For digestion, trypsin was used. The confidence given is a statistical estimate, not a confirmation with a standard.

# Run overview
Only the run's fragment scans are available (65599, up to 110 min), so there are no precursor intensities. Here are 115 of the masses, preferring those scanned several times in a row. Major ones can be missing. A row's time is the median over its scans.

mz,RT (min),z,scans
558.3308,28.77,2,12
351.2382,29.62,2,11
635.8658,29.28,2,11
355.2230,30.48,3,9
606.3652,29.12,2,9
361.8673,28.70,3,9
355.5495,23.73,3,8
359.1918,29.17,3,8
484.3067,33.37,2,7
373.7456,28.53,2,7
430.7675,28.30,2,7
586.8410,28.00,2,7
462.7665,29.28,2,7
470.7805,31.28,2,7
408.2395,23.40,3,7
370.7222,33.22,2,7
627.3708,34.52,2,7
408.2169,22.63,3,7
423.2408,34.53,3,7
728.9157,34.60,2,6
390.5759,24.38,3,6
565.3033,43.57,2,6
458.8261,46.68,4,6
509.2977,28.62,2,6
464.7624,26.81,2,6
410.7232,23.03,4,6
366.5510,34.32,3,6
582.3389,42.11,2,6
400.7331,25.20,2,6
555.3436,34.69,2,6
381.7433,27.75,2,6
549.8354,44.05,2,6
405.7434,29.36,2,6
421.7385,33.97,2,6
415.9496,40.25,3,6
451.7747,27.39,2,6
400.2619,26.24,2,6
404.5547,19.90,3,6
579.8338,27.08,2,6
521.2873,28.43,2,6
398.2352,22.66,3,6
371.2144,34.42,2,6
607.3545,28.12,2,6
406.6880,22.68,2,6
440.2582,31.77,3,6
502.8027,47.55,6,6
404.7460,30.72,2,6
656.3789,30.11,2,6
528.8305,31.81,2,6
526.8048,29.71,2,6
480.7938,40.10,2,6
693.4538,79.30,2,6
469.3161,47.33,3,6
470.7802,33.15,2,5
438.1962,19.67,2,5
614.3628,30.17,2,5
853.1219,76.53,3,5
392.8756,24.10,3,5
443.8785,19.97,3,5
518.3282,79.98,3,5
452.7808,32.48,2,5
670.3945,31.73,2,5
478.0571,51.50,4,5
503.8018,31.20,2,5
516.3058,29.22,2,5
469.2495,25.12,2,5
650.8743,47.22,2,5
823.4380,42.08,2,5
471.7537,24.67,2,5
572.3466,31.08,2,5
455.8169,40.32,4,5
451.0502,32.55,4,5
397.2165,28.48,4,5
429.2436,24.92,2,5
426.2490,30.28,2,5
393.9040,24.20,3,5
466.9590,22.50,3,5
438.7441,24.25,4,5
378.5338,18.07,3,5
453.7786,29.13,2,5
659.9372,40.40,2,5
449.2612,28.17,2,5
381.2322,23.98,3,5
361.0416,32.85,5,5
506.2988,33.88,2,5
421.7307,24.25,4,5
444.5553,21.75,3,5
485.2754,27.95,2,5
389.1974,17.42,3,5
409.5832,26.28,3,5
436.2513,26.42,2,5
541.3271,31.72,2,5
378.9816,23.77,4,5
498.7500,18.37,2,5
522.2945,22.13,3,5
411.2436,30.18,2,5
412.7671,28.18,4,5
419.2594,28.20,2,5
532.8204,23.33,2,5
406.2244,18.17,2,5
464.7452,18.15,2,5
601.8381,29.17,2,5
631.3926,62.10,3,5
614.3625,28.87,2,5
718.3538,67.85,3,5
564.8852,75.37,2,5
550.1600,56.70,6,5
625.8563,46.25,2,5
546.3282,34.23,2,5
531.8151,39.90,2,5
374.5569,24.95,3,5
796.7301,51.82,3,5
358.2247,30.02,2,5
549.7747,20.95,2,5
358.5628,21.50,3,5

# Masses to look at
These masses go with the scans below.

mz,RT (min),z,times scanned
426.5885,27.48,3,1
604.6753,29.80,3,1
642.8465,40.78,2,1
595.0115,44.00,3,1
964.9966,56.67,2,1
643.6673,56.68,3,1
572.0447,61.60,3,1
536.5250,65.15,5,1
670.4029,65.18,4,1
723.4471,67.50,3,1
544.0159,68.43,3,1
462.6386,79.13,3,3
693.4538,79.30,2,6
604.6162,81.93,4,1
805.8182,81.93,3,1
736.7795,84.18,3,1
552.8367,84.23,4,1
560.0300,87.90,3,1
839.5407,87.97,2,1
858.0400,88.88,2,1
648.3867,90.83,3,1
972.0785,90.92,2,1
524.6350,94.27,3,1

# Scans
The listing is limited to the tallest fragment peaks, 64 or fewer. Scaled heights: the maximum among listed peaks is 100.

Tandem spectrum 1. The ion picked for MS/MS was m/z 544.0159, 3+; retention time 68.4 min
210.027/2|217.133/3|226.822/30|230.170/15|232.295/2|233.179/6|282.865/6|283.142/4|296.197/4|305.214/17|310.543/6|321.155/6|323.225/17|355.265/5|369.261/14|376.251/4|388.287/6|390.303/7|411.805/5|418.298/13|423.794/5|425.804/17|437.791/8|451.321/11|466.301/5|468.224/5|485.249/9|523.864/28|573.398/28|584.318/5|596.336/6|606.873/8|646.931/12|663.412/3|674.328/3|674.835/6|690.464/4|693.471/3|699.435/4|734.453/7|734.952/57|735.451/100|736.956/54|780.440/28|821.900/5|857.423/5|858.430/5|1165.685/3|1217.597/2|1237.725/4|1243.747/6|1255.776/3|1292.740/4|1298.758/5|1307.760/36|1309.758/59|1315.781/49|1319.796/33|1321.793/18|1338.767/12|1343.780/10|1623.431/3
First choice: [TMTpro]-LK[TMTpro]PVVFYR
Assignment confidence: leaning, 80%
Ion assignments:
485.249,y3
584.318,y4
780.440,y6
606.873,y7^2
418.298,b1
425.804,b2^2
523.864,b4^2
573.398,b5^2
646.931,b6^2
321.155,y2-17
468.224,y3-17
390.303,a1
305.214,tag ion

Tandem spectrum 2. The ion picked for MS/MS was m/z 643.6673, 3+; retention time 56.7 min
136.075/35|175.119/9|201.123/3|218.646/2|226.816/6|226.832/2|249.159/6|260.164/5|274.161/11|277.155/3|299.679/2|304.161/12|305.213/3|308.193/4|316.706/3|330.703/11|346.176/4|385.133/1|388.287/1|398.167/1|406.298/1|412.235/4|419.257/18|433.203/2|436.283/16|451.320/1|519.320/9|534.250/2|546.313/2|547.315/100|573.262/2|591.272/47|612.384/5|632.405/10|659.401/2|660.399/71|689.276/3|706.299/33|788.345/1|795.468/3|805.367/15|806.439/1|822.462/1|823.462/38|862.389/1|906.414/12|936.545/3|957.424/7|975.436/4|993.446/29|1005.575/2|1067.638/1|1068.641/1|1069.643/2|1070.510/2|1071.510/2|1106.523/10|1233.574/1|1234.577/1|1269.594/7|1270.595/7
First choice: [TMTpro]-NQIYISTVDGTEER
Assignment confidence: confident, 99%
Ion assignments:
175.119,y1
304.161,y2
433.203,y3
534.250,y4
591.272,y5
706.299,y6
805.367,y7
906.414,y8
993.446,y9
1106.523,y10
1269.594,y11
419.257,b1
547.315,b2
660.399,b3
823.462,b4
936.545,b5
573.262,y5-18
689.276,y6-17
788.345,y7-17
975.436,y9-18
806.439,b4-17
1005.575,b6-18
519.320,a2
632.405,a3
795.468,a4
201.123,IS internal
249.159,IY-28 internal
277.155,IY internal
136.075,Imm-Y
305.213,tag ion
1270.595,y11 M+1

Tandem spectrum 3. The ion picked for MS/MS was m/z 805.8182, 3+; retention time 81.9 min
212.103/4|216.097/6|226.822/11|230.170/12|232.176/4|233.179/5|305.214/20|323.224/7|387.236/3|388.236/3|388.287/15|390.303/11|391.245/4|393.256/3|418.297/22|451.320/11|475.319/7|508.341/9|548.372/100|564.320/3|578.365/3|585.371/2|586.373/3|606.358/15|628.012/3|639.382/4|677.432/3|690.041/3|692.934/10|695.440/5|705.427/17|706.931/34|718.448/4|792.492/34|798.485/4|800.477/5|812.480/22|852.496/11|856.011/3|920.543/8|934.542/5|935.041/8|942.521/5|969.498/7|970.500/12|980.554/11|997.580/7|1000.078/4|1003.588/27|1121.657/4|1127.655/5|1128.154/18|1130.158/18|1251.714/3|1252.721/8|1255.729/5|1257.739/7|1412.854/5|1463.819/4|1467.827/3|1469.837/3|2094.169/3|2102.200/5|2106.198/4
First choice: [TMTpro]-IGMVFQK[TMTpro]PNPFPK[TMTpro]
Assignment confidence: confident, 99%
Ion assignments:
451.320,y1
548.372,y2
695.440,y3
792.492,y4
1003.588,y6
718.448,y7^2
856.011,y9^2
418.297,b1
475.319,b2
606.358,b3
705.427,b4
852.496,b5
980.554,b6
1412.854,b7
706.931,b7^2
812.480,b9^2
934.542,b11^2
677.432,y3-18
388.236,y4-17^2
390.303,a1
578.365,a3
212.103,PN internal
305.214,tag ion
935.041,b11^2 M+1

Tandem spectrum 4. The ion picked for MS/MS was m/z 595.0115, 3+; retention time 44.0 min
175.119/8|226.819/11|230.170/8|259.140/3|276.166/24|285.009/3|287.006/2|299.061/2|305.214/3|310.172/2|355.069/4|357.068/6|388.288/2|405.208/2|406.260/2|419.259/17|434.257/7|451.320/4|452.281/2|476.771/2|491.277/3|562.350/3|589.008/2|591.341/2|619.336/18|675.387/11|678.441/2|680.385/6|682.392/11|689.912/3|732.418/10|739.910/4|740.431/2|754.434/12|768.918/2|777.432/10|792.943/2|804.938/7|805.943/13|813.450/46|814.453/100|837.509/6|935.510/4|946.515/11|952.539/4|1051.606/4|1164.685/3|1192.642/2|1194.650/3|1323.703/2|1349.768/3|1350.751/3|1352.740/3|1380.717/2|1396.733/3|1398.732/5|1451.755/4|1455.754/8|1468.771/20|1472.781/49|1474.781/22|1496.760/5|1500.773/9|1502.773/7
First choice: [TMTpro]-EGQLVDK[TMTpro]ETR
Assignment confidence: confident, 99%
Ion assignments:
175.119,y1
276.166,y2
405.208,y3
837.509,y4
419.259,y4^2
952.539,y5
476.771,y5^2
1051.606,y6
1164.685,y7
1349.768,y9
675.387,y9^2
434.257,b1
491.277,b2
619.336,b3
732.418,b4
946.515,b6
689.912,b7^2
754.434,b8^2
259.140,y2-17
935.510,y5-17
814.453,b5-17
406.260,a1
591.341,a3
589.008,p-18^3
562.350,K[TMTpro]E internal
305.214,tag ion

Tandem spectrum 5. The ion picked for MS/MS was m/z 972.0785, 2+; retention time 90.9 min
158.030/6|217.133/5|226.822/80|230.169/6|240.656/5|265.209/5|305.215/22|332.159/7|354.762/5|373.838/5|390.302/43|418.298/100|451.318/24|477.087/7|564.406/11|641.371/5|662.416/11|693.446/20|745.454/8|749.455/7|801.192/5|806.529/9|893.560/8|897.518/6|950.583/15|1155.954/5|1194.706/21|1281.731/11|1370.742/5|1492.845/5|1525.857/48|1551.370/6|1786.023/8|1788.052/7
First choice: [TMTpro]-IPFSPFGSLEIK[TMTpro]
Assignment confidence: confident, 99%
Ion assignments:
451.318,y1
564.406,y2
693.446,y3
806.529,y4
893.560,y5
950.583,y6
1194.706,y8
1281.731,y9
641.371,y9^2
1525.857,y11
418.298,b1
662.416,b3
749.455,b4
1492.845,b11
390.302,a1
332.159,PFS internal
305.215,tag ion

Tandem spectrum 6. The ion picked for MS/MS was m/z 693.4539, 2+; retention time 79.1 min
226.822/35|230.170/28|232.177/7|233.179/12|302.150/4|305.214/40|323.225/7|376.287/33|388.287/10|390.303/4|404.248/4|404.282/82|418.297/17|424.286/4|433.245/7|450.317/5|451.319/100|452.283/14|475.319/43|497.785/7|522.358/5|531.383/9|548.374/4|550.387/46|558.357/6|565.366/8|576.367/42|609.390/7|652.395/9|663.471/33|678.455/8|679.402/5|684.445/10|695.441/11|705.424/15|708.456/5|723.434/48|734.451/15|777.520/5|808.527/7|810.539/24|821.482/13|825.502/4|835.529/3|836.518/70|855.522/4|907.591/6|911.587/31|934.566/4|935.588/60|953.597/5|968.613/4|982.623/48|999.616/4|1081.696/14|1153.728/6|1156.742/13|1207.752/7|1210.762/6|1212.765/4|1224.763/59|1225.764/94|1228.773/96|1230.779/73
First choice: [TMTpro]-VATFLVK[TMTpro]
Assignment confidence: confident, 99%
Ion assignments:
451.319,y1
550.387,y2
663.471,y3
810.539,y4
911.587,y5
982.623,y6
404.282,b1
475.319,b2
576.367,b3
723.434,b4
836.518,b5
935.588,b6
558.357,b3-18
705.424,b4-18
376.287,a1
548.374,a3
695.441,a4
808.527,a5
907.591,a6
684.445,p-18^2
433.245,ATFL internal
305.214,tag ion
Further peaks fit a co-eluting peptide: [TMTpro]-LIFVGTK[TMTpro] [z=2] - b2 531.383, y3 609.390, y4 708.456, b4 777.520, y5 855.522, y6 968.613

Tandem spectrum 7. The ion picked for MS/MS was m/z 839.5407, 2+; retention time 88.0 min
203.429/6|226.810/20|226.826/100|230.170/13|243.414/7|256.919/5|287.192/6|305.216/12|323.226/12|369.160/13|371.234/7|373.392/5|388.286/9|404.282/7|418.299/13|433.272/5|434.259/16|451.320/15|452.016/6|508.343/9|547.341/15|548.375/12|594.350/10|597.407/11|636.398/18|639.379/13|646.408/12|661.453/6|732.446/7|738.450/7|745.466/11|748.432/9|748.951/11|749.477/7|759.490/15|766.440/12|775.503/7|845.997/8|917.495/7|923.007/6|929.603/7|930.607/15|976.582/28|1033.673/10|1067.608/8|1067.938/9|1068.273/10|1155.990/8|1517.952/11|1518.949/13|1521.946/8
First choice: [TMTpro]-EIVLGLLGAGK[TMTpro]
Assignment confidence: confident, 99%
Ion assignments:
451.320,y1
508.343,y2
636.398,y4
749.477,y5
434.259,b1
547.341,b2
646.408,b3
759.490,b4
929.603,b6
732.446,y5-17
305.216,tag ion

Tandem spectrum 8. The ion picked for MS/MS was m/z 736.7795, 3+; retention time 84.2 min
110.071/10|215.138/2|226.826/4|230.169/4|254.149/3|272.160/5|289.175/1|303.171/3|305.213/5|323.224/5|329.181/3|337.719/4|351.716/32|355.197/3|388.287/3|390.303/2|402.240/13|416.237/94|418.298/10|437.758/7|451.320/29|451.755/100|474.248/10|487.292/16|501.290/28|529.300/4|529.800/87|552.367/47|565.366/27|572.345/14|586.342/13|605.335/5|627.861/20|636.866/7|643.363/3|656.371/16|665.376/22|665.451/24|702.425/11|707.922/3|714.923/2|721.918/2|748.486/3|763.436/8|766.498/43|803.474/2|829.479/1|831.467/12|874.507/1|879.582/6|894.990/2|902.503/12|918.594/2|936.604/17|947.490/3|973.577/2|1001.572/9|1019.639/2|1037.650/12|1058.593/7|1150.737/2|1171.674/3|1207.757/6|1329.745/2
First choice: [TMTpro]-LFHEAVGLTGITLTK[TMTpro]
Assignment confidence: confident, 99%
Ion assignments:
451.320,y1
552.367,y2
665.451,y3
766.498,y4
879.582,y5
936.604,y6
1037.650,y7
1150.737,y8
1207.757,y9
418.298,b1
565.366,b2
702.425,b3
351.716,b3^2
831.467,b4
416.237,b4^2
902.503,b5
451.755,b5^2
1001.572,b6
501.290,b6^2
1058.593,b7
529.800,b7^2
1171.674,b8
586.342,b8^2
636.866,b9^2
1329.745,b10
665.376,b10^2
721.918,b11^2
748.486,y4-18
918.594,y6-18
1019.639,y7-18
627.861,b9-18^2
656.371,b10-18^2
763.436,b12-18^2
390.303,a1
803.474,a4
874.507,a5
973.577,a6
215.138,LT internal
254.149,GLT-18 internal
272.160,GLT internal
329.181,GLTG internal
110.071,Imm-H
305.213,tag ion

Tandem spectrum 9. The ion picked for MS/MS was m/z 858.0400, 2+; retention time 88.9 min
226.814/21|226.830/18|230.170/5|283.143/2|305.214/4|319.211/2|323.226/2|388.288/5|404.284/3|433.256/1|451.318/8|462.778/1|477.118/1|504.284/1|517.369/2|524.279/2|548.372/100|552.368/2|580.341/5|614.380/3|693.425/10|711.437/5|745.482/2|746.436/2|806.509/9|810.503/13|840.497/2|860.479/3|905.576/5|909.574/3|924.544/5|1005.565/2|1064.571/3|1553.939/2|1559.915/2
First choice: [TMTpro]-GFALLVPVYK[TMTpro]
Assignment confidence: confident, 99%
Ion assignments:
451.318,y1
614.380,y2
810.503,y4
909.574,y5
580.341,b3
693.425,b4
806.509,b5
905.576,b6
305.214,tag ion

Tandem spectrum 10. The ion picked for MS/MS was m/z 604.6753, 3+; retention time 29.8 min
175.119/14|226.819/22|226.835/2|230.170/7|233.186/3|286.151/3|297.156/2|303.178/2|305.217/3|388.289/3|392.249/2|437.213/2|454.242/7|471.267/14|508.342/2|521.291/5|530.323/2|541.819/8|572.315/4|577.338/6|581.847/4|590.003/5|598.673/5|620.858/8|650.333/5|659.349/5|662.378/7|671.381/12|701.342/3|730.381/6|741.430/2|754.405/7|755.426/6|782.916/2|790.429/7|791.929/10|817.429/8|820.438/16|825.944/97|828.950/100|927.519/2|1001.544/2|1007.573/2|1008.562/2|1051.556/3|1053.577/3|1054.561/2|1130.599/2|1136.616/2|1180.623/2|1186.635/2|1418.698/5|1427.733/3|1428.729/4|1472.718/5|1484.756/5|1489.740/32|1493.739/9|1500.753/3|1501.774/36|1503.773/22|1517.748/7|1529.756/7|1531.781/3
First choice: [TMTpro]-SEEK[TMTpro]ASTPAQR
Assignment confidence: confident, 99%
Ion assignments:
175.119,y1
303.178,y2
471.267,y4
572.315,y5
659.349,y6
730.381,y7
581.847,y8^2
392.249,b1
521.291,b2
650.333,b3
541.819,b4^2
577.338,b5^2
620.858,b6^2
671.381,b7^2
755.426,b9^2
286.151,y2-17
454.242,y4-17
662.378,b7-18^2
598.673,p-18^3
297.156,PAQ internal
305.217,tag ion

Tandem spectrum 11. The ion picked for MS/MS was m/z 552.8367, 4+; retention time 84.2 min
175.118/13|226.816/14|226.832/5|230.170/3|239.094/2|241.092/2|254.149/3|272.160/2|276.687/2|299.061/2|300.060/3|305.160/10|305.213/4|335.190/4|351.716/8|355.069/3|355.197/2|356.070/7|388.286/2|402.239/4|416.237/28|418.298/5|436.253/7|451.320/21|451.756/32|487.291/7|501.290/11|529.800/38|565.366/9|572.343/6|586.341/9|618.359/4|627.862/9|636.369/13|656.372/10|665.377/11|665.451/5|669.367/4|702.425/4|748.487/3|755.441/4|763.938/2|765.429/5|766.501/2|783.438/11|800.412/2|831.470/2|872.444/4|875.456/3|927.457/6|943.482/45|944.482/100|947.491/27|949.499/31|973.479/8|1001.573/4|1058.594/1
The same neutral mass as scan 8, at another charge and at about the same time. Recurring here: scan 8's b6^2, b7, b7^2, b8^2, b10^2, y1, y3 and y4.
First choice: [TMTpro]-LFHEAVGLTGITLTK[TMTpro]
Assignment confidence: confident, 99%
Ion assignments:
451.320,y1
276.687,y2^2
665.451,y3
766.501,y4
418.298,b1
565.366,b2
702.425,b3
351.716,b3^2
831.470,b4
416.237,b4^2
451.756,b5^2
1001.573,b6
501.290,b6^2
1058.594,b7
529.800,b7^2
586.341,b8^2
665.377,b10^2
748.487,y4-18
627.862,b9-18^2
656.372,b10-18^2
254.149,GLT-18 internal
272.160,GLT internal
305.213,tag ion

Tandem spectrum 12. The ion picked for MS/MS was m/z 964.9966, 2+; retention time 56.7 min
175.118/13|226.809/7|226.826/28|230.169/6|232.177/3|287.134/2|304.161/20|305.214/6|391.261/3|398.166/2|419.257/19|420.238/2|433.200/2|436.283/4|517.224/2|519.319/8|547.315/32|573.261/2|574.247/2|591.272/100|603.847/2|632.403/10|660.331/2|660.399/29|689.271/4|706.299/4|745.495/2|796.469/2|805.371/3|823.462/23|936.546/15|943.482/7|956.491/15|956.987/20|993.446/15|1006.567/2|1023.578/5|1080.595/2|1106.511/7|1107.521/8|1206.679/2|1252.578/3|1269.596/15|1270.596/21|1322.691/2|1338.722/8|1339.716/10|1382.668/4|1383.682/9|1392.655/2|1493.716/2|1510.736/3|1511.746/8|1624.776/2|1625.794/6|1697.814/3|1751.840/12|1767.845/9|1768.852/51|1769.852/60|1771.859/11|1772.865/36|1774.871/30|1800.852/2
The same neutral mass as scan 2, at another charge and at about the same time. Recurring here: scan 2's y1, y2, y3, y5, y6, y7, y9 and y11.
First choice: [TMTpro]-NQIYISTVDGTEER
Assignment confidence: confident, 99%
Ion assignments:
175.118,y1
304.161,y2
433.200,y3
591.272,y5
706.299,y6
805.371,y7
993.446,y9
1269.596,y11
1382.668,y12
1510.736,y13
419.257,b1
547.315,b2
660.399,b3
823.462,b4
936.546,b5
1023.578,b6
1338.722,b9
287.134,y2-17
517.224,y4-17
573.261,y5-18
574.247,y5-17
689.271,y6-17
1252.578,y11-17
1493.716,y13-17
391.261,a1
519.319,a2
632.403,a3
956.491,p-17^2
305.214,tag ion
956.987,p-17^2 M+1
1270.596,y11 M+1
1339.716,b9 M+1

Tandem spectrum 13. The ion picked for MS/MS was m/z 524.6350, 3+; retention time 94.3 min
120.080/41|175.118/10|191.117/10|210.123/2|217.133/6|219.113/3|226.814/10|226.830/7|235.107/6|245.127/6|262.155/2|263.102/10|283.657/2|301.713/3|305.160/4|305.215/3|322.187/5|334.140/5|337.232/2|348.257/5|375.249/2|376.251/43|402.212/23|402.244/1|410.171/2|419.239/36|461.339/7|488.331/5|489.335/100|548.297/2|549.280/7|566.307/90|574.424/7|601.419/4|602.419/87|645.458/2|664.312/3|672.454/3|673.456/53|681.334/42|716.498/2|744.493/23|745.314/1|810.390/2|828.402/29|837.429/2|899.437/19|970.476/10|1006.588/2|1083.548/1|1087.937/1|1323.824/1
First choice: [TMTpro]-ALLAAFDFPFR
Assignment confidence: confident, 99%
Ion assignments:
175.118,y1
322.187,y2
419.239,y3
210.123,y3^2
566.307,y4
283.657,y4^2
681.334,y5
828.402,y6
899.437,y7
970.476,y8
376.251,b1
489.335,b2
602.419,b3
673.456,b4
744.493,b5
1006.588,b7
305.160,y2-17
402.212,y3-17
548.297,y4-18
549.280,y4-17
664.312,y5-17
810.390,y6-18
348.257,a1
461.339,a2
574.424,a3
645.458,a4
716.498,a5
191.117,AF-28 internal
217.133,FP-28 internal
219.113,AF internal
235.107,FD-28 internal
245.127,FP internal
263.102,FD internal
334.140,AFD internal
410.171,FDF internal
120.080,Imm-F
305.215,tag ion

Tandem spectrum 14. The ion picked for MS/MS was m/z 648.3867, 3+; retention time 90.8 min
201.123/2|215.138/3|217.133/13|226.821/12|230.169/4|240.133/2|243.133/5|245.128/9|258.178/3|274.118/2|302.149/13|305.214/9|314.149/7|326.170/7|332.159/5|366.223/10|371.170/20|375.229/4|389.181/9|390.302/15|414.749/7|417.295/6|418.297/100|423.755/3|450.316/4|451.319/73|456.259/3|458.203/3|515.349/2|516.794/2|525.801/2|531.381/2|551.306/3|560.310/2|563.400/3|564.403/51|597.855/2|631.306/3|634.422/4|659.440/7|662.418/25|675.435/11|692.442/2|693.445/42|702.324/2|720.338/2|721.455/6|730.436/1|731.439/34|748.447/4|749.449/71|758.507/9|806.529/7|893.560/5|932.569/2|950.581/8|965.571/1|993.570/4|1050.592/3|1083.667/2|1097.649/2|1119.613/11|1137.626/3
Same neutral mass as scan 5, in a different charge state and at about the same time. Shared peaks include scan 5's b3, b4, y1, y2, y3, y4, y5 and y6.
First choice: [TMTpro]-IPFSPFGSLEIK[TMTpro]
Assignment confidence: confident, 99%
Ion assignments:
451.319,y1
564.403,y2
693.445,y3
806.529,y4
893.560,y5
950.581,y6
1097.649,y7
597.855,y8^2
418.297,b1
515.349,b2
662.418,b3
749.449,b4
993.570,b6
1050.592,b7
1137.626,b8
675.435,y3-18
932.569,y6-18
731.439,b4-18
1119.613,b8-18
390.302,a1
634.422,a3
721.455,a4
965.571,a6
201.123,SL internal
215.138,LE-28 internal
217.133,PF-28 internal
243.133,LE internal
245.128,PF internal
302.149,PFG internal
314.149,PFS-18 internal
332.159,PFS internal
389.181,SPFG internal
631.306,PFGSLE internal
305.214,tag ion

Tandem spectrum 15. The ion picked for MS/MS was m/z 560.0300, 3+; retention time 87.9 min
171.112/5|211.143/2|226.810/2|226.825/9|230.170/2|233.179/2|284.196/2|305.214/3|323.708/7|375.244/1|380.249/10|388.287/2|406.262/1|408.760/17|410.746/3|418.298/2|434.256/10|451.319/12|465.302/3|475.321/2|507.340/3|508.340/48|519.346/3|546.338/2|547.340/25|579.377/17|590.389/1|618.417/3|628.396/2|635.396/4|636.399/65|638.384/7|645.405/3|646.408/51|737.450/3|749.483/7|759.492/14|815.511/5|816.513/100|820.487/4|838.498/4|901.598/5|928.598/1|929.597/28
Same neutral mass as scan 7, in a different charge state and at about the same time. Shared peaks include that scan's b2, b3, b4, b6, y1, y2, y4 and y5.
First choice: [TMTpro]-EIVLGLLGAGK[TMTpro]
Assignment confidence: confident, 99%
Ion assignments:
451.319,y1
508.340,y2
579.377,y3
636.399,y4
749.483,y5
375.244,y5^2
434.256,b1
547.340,b2
646.408,b3
759.492,b4
816.513,b5
929.597,b6
628.396,b3-18
406.262,a1
519.346,a2
618.417,a3
901.598,a6
171.112,LG internal
284.196,LGL internal
305.214,tag ion

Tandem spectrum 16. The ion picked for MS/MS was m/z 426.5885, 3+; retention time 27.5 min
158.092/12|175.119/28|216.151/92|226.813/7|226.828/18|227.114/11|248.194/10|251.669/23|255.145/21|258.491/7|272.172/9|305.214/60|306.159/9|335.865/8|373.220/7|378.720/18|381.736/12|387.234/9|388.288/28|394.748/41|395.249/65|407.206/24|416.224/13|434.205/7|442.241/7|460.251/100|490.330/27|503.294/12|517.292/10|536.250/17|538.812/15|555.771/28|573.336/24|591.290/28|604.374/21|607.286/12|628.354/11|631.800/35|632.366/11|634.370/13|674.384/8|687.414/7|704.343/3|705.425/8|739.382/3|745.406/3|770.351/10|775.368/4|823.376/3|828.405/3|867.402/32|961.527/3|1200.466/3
First choice: K[TMTpro]GNTISTPR
Assignment confidence: confident, 98%
Ion assignments:
175.119,y1
272.172,y2
373.220,y3
460.251,y4
573.336,y5
674.384,y6
490.330,b2
604.374,b3
705.425,b4
158.092,y1-17
255.145,y2-17
442.241,y4-18
687.414,b4-18
305.214,tag ion

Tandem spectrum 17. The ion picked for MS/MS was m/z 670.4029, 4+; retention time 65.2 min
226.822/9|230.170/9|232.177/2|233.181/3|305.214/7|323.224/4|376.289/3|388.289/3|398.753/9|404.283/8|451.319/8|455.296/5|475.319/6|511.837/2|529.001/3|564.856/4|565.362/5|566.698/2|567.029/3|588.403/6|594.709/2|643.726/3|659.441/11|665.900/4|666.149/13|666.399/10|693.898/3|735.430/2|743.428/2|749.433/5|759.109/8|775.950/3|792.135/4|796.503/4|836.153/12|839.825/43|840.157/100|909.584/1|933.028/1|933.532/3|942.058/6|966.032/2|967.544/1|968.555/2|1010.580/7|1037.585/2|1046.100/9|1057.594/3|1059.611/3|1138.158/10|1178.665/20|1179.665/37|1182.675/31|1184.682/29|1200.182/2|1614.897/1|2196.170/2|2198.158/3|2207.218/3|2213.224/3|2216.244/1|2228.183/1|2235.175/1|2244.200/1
First choice: [TMTpro]-VALAHLLNREEMNK[TMTpro]K[TMTpro]
Assignment confidence: confident, 98%
Ion assignments:
451.319,y1
564.856,y4^2
693.898,y6^2
942.058,y10^2
1010.580,y11^2
1046.100,y12^2
735.430,y13^3
1138.158,y14^2
759.109,y14^3
404.283,b1
475.319,b2
588.403,b3
659.441,b4
796.503,b5
398.753,b5^2
909.584,b6
455.296,b6^2
511.837,b7^2
775.950,b11^2
743.428,b14^3
933.532,y10-17^2
1037.585,y12-17^2
376.289,a1
665.900,p-18^4
666.149,p-17^4
305.214,tag ion
565.362,y4^2 M+1
666.399,p-17^4 M+1

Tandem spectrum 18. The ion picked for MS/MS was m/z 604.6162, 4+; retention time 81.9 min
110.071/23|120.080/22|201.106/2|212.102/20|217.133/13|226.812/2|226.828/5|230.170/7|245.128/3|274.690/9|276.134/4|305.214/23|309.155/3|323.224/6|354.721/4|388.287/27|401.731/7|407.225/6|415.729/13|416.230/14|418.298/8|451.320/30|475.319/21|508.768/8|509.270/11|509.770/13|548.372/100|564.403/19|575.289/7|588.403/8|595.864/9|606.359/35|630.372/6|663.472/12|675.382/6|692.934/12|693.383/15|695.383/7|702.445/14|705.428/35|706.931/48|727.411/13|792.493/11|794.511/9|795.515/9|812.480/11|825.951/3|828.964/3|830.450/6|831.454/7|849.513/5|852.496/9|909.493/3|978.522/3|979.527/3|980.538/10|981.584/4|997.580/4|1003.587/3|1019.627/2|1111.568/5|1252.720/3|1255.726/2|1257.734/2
The same neutral mass as scan 3, in a different charge state and at about the same time. Shared peaks include that scan's b4, b5, b7^2, b9^2, y1, y2, y4 and y6.
First choice: [TMTpro]-IGMVFQK[TMTpro]PNPFPK[TMTpro]
Assignment confidence: confident, 99%
Ion assignments:
451.320,y1
548.372,y2
274.690,y2^2
792.493,y4
1003.587,y6
418.298,b1
475.319,b2
606.359,b3
705.428,b4
852.496,b5
706.931,b7^2
812.480,b9^2
212.102,PN internal
217.133,PF-28 internal
245.128,PF internal
276.134,FQ internal
309.155,PNP internal
120.080,Imm-F
305.214,tag ion

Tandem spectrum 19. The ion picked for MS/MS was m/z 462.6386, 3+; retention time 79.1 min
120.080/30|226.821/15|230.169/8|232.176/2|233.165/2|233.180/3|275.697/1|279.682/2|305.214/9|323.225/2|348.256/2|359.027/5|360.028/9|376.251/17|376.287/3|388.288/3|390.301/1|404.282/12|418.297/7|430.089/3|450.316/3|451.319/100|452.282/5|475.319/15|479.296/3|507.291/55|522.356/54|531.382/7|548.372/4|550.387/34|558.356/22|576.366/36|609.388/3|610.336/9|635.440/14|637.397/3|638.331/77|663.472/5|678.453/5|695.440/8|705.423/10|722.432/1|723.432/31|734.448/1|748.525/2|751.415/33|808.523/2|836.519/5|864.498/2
The same neutral mass as scan 6, at another charge and at about the same time. Shared peaks include scan 6's b1, b2, b3, b4, b5, y1, y2 and y3.
First choice: [TMTpro]-VATFLVK[TMTpro]
Assignment confidence: confident, 98%
Ion assignments:
451.319,y1
550.387,y2
275.697,y2^2
663.472,y3
404.282,b1
475.319,b2
576.366,b3
723.432,b4
836.519,b5
558.356,b3-18
705.423,b4-18
376.287,a1
548.372,a3
695.440,a4
808.523,a5
120.080,Imm-F
305.214,tag ion

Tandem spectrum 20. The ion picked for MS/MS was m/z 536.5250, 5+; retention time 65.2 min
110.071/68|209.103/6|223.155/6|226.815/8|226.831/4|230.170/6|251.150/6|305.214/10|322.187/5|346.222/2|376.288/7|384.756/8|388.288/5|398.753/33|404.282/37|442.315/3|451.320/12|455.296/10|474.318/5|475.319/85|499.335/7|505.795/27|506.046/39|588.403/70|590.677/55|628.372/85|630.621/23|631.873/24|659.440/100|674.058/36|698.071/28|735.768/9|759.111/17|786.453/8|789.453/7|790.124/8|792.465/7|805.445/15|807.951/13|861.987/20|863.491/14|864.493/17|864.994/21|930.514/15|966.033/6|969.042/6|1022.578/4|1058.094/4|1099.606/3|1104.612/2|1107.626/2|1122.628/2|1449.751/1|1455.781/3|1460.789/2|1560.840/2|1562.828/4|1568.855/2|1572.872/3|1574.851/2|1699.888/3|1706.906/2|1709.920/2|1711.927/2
Same neutral mass as scan 17, in a different charge state and at about the same time. The peaks in common include scan 17's b1, b2, b3, b4, b5^2, b6^2, y1 and y14^3.
First choice: [TMTpro]-VALAHLLNREEMNK[TMTpro]K[TMTpro]
Assignment confidence: confident, 99%
Ion assignments:
451.320,y1
442.315,y2^2
499.335,y3^2
590.677,y9^3
628.372,y10^3
674.058,y11^3
759.111,y14^3
404.282,b1
475.319,b2
588.403,b3
659.440,b4
398.753,b5^2
455.296,b6^2
376.288,a1
209.103,AH internal
223.155,HL-28 internal
251.150,HL internal
322.187,LAH internal
110.071,Imm-H
305.214,tag ion

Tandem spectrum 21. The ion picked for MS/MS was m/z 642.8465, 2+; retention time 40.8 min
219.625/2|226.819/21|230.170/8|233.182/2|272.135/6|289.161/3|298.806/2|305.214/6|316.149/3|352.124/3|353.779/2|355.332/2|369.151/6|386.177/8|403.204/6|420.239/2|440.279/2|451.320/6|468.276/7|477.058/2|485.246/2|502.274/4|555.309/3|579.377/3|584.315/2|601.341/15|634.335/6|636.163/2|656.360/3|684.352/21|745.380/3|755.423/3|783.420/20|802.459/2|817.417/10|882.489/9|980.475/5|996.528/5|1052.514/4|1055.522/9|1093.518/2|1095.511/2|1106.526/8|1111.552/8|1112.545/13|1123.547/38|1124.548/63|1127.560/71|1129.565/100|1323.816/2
First choice: [TMTpro]-YSEVVNNR
Assignment confidence: confident, 99%
Ion assignments:
289.161,y2
403.204,y3
502.274,y4
601.341,y5
817.417,y7
468.276,b1
555.309,b2
684.352,b3
783.420,b4
882.489,b5
996.528,b6
272.135,y2-17
386.177,y3-17
485.246,y4-17
584.315,y5-17
440.279,a1
656.360,a3
755.423,a4
634.335,p-17^2
316.149,SEV internal
305.214,tag ion

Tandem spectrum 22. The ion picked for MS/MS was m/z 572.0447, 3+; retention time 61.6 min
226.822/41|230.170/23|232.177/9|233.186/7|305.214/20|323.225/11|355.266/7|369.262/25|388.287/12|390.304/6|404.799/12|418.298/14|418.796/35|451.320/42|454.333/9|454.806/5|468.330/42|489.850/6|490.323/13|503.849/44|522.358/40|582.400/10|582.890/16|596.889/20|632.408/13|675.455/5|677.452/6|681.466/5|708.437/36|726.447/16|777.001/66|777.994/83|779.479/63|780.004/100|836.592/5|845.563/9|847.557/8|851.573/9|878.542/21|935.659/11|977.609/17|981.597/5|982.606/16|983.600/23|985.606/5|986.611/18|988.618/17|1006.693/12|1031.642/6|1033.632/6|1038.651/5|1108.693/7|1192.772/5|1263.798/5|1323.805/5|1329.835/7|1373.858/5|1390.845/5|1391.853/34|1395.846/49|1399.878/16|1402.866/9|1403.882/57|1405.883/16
First choice: [TMTpro]-K[TMTpro]VVAWAK[TMTpro]
Assignment confidence: confident, 99%
Ion assignments:
451.320,y1
522.358,y2
708.437,y3
779.479,y4
878.542,y5
977.609,y6
369.262,b1^2
836.592,b2
418.796,b2^2
935.659,b3
468.330,b3^2
1006.693,b4
503.849,b4^2
1192.772,b5
596.889,b5^2
1263.798,b6
632.408,b6^2
305.214,tag ion

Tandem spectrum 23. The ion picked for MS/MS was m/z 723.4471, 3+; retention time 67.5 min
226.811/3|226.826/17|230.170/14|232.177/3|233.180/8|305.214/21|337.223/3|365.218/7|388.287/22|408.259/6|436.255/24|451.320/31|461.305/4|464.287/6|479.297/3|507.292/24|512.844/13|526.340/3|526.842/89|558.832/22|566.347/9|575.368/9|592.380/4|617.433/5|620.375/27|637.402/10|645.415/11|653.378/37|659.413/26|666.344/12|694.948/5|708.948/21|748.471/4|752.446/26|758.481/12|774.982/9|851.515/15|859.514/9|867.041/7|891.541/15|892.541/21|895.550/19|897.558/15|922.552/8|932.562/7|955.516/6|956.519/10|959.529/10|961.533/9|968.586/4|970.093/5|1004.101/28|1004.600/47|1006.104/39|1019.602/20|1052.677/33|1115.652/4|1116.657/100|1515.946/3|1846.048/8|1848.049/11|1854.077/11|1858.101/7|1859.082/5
First choice: [TMTpro]-MALK[TMTpro]PPAVVSDK[TMTpro]
Assignment confidence: confident, 99%
Ion assignments:
451.320,y1
566.347,y2
653.378,y3
752.446,y4
851.515,y5
922.552,y6
1019.602,y7
1116.657,y8
558.832,y8^2
774.982,y9^2
867.041,y11^2
436.255,b1
507.292,b2
620.375,b3
1052.677,b4
526.842,b4^2
575.368,b5^2
659.413,b7^2
708.948,b8^2
1515.946,b9
758.481,b9^2
859.514,b11^2
408.259,a1
479.297,a2
592.380,a3
365.218,PPAV internal
464.287,PPAVV internal
617.433,ALK[TMTpro] internal
305.214,tag ion

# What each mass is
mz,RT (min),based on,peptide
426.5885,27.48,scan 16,K[TMTpro]GNTISTPR
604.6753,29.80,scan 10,[TMTpro]-SEEK[TMTpro]ASTPAQR
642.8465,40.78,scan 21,[TMTpro]-YSEVVNNR
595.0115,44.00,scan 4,[TMTpro]-EGQLVDK[TMTpro]ETR
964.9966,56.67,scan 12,[TMTpro]-NQIYISTVDGTEER
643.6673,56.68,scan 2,[TMTpro]-NQIYISTVDGTEER
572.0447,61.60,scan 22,[TMTpro]-K[TMTpro]VVAWAK[TMTpro]
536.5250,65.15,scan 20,[TMTpro]-VALAHLLNREEMNK[TMTpro]K[TMTpro]
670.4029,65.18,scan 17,[TMTpro]-VALAHLLNREEMNK[TMTpro]K[TMTpro]
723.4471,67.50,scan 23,[TMTpro]-MALK[TMTpro]PPAVVSDK[TMTpro]
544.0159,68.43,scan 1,[TMTpro]-LK[TMTpro]PVVFYR (uncertain)
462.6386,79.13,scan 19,[TMTpro]-VATFLVK[TMTpro]
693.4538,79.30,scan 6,[TMTpro]-VATFLVK[TMTpro]
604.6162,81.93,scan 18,[TMTpro]-IGMVFQK[TMTpro]PNPFPK[TMTpro]
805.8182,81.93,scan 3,[TMTpro]-IGMVFQK[TMTpro]PNPFPK[TMTpro]
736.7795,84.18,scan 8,[TMTpro]-LFHEAVGLTGITLTK[TMTpro]
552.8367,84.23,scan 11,[TMTpro]-LFHEAVGLTGITLTK[TMTpro]
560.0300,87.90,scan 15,[TMTpro]-EIVLGLLGAGK[TMTpro]
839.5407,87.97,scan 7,[TMTpro]-EIVLGLLGAGK[TMTpro]
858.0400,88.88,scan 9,[TMTpro]-GFALLVPVYK[TMTpro]
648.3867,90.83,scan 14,[TMTpro]-IPFSPFGSLEIK[TMTpro]
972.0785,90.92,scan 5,[TMTpro]-IPFSPFGSLEIK[TMTpro]
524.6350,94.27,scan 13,[TMTpro]-ALLAAFDFPFR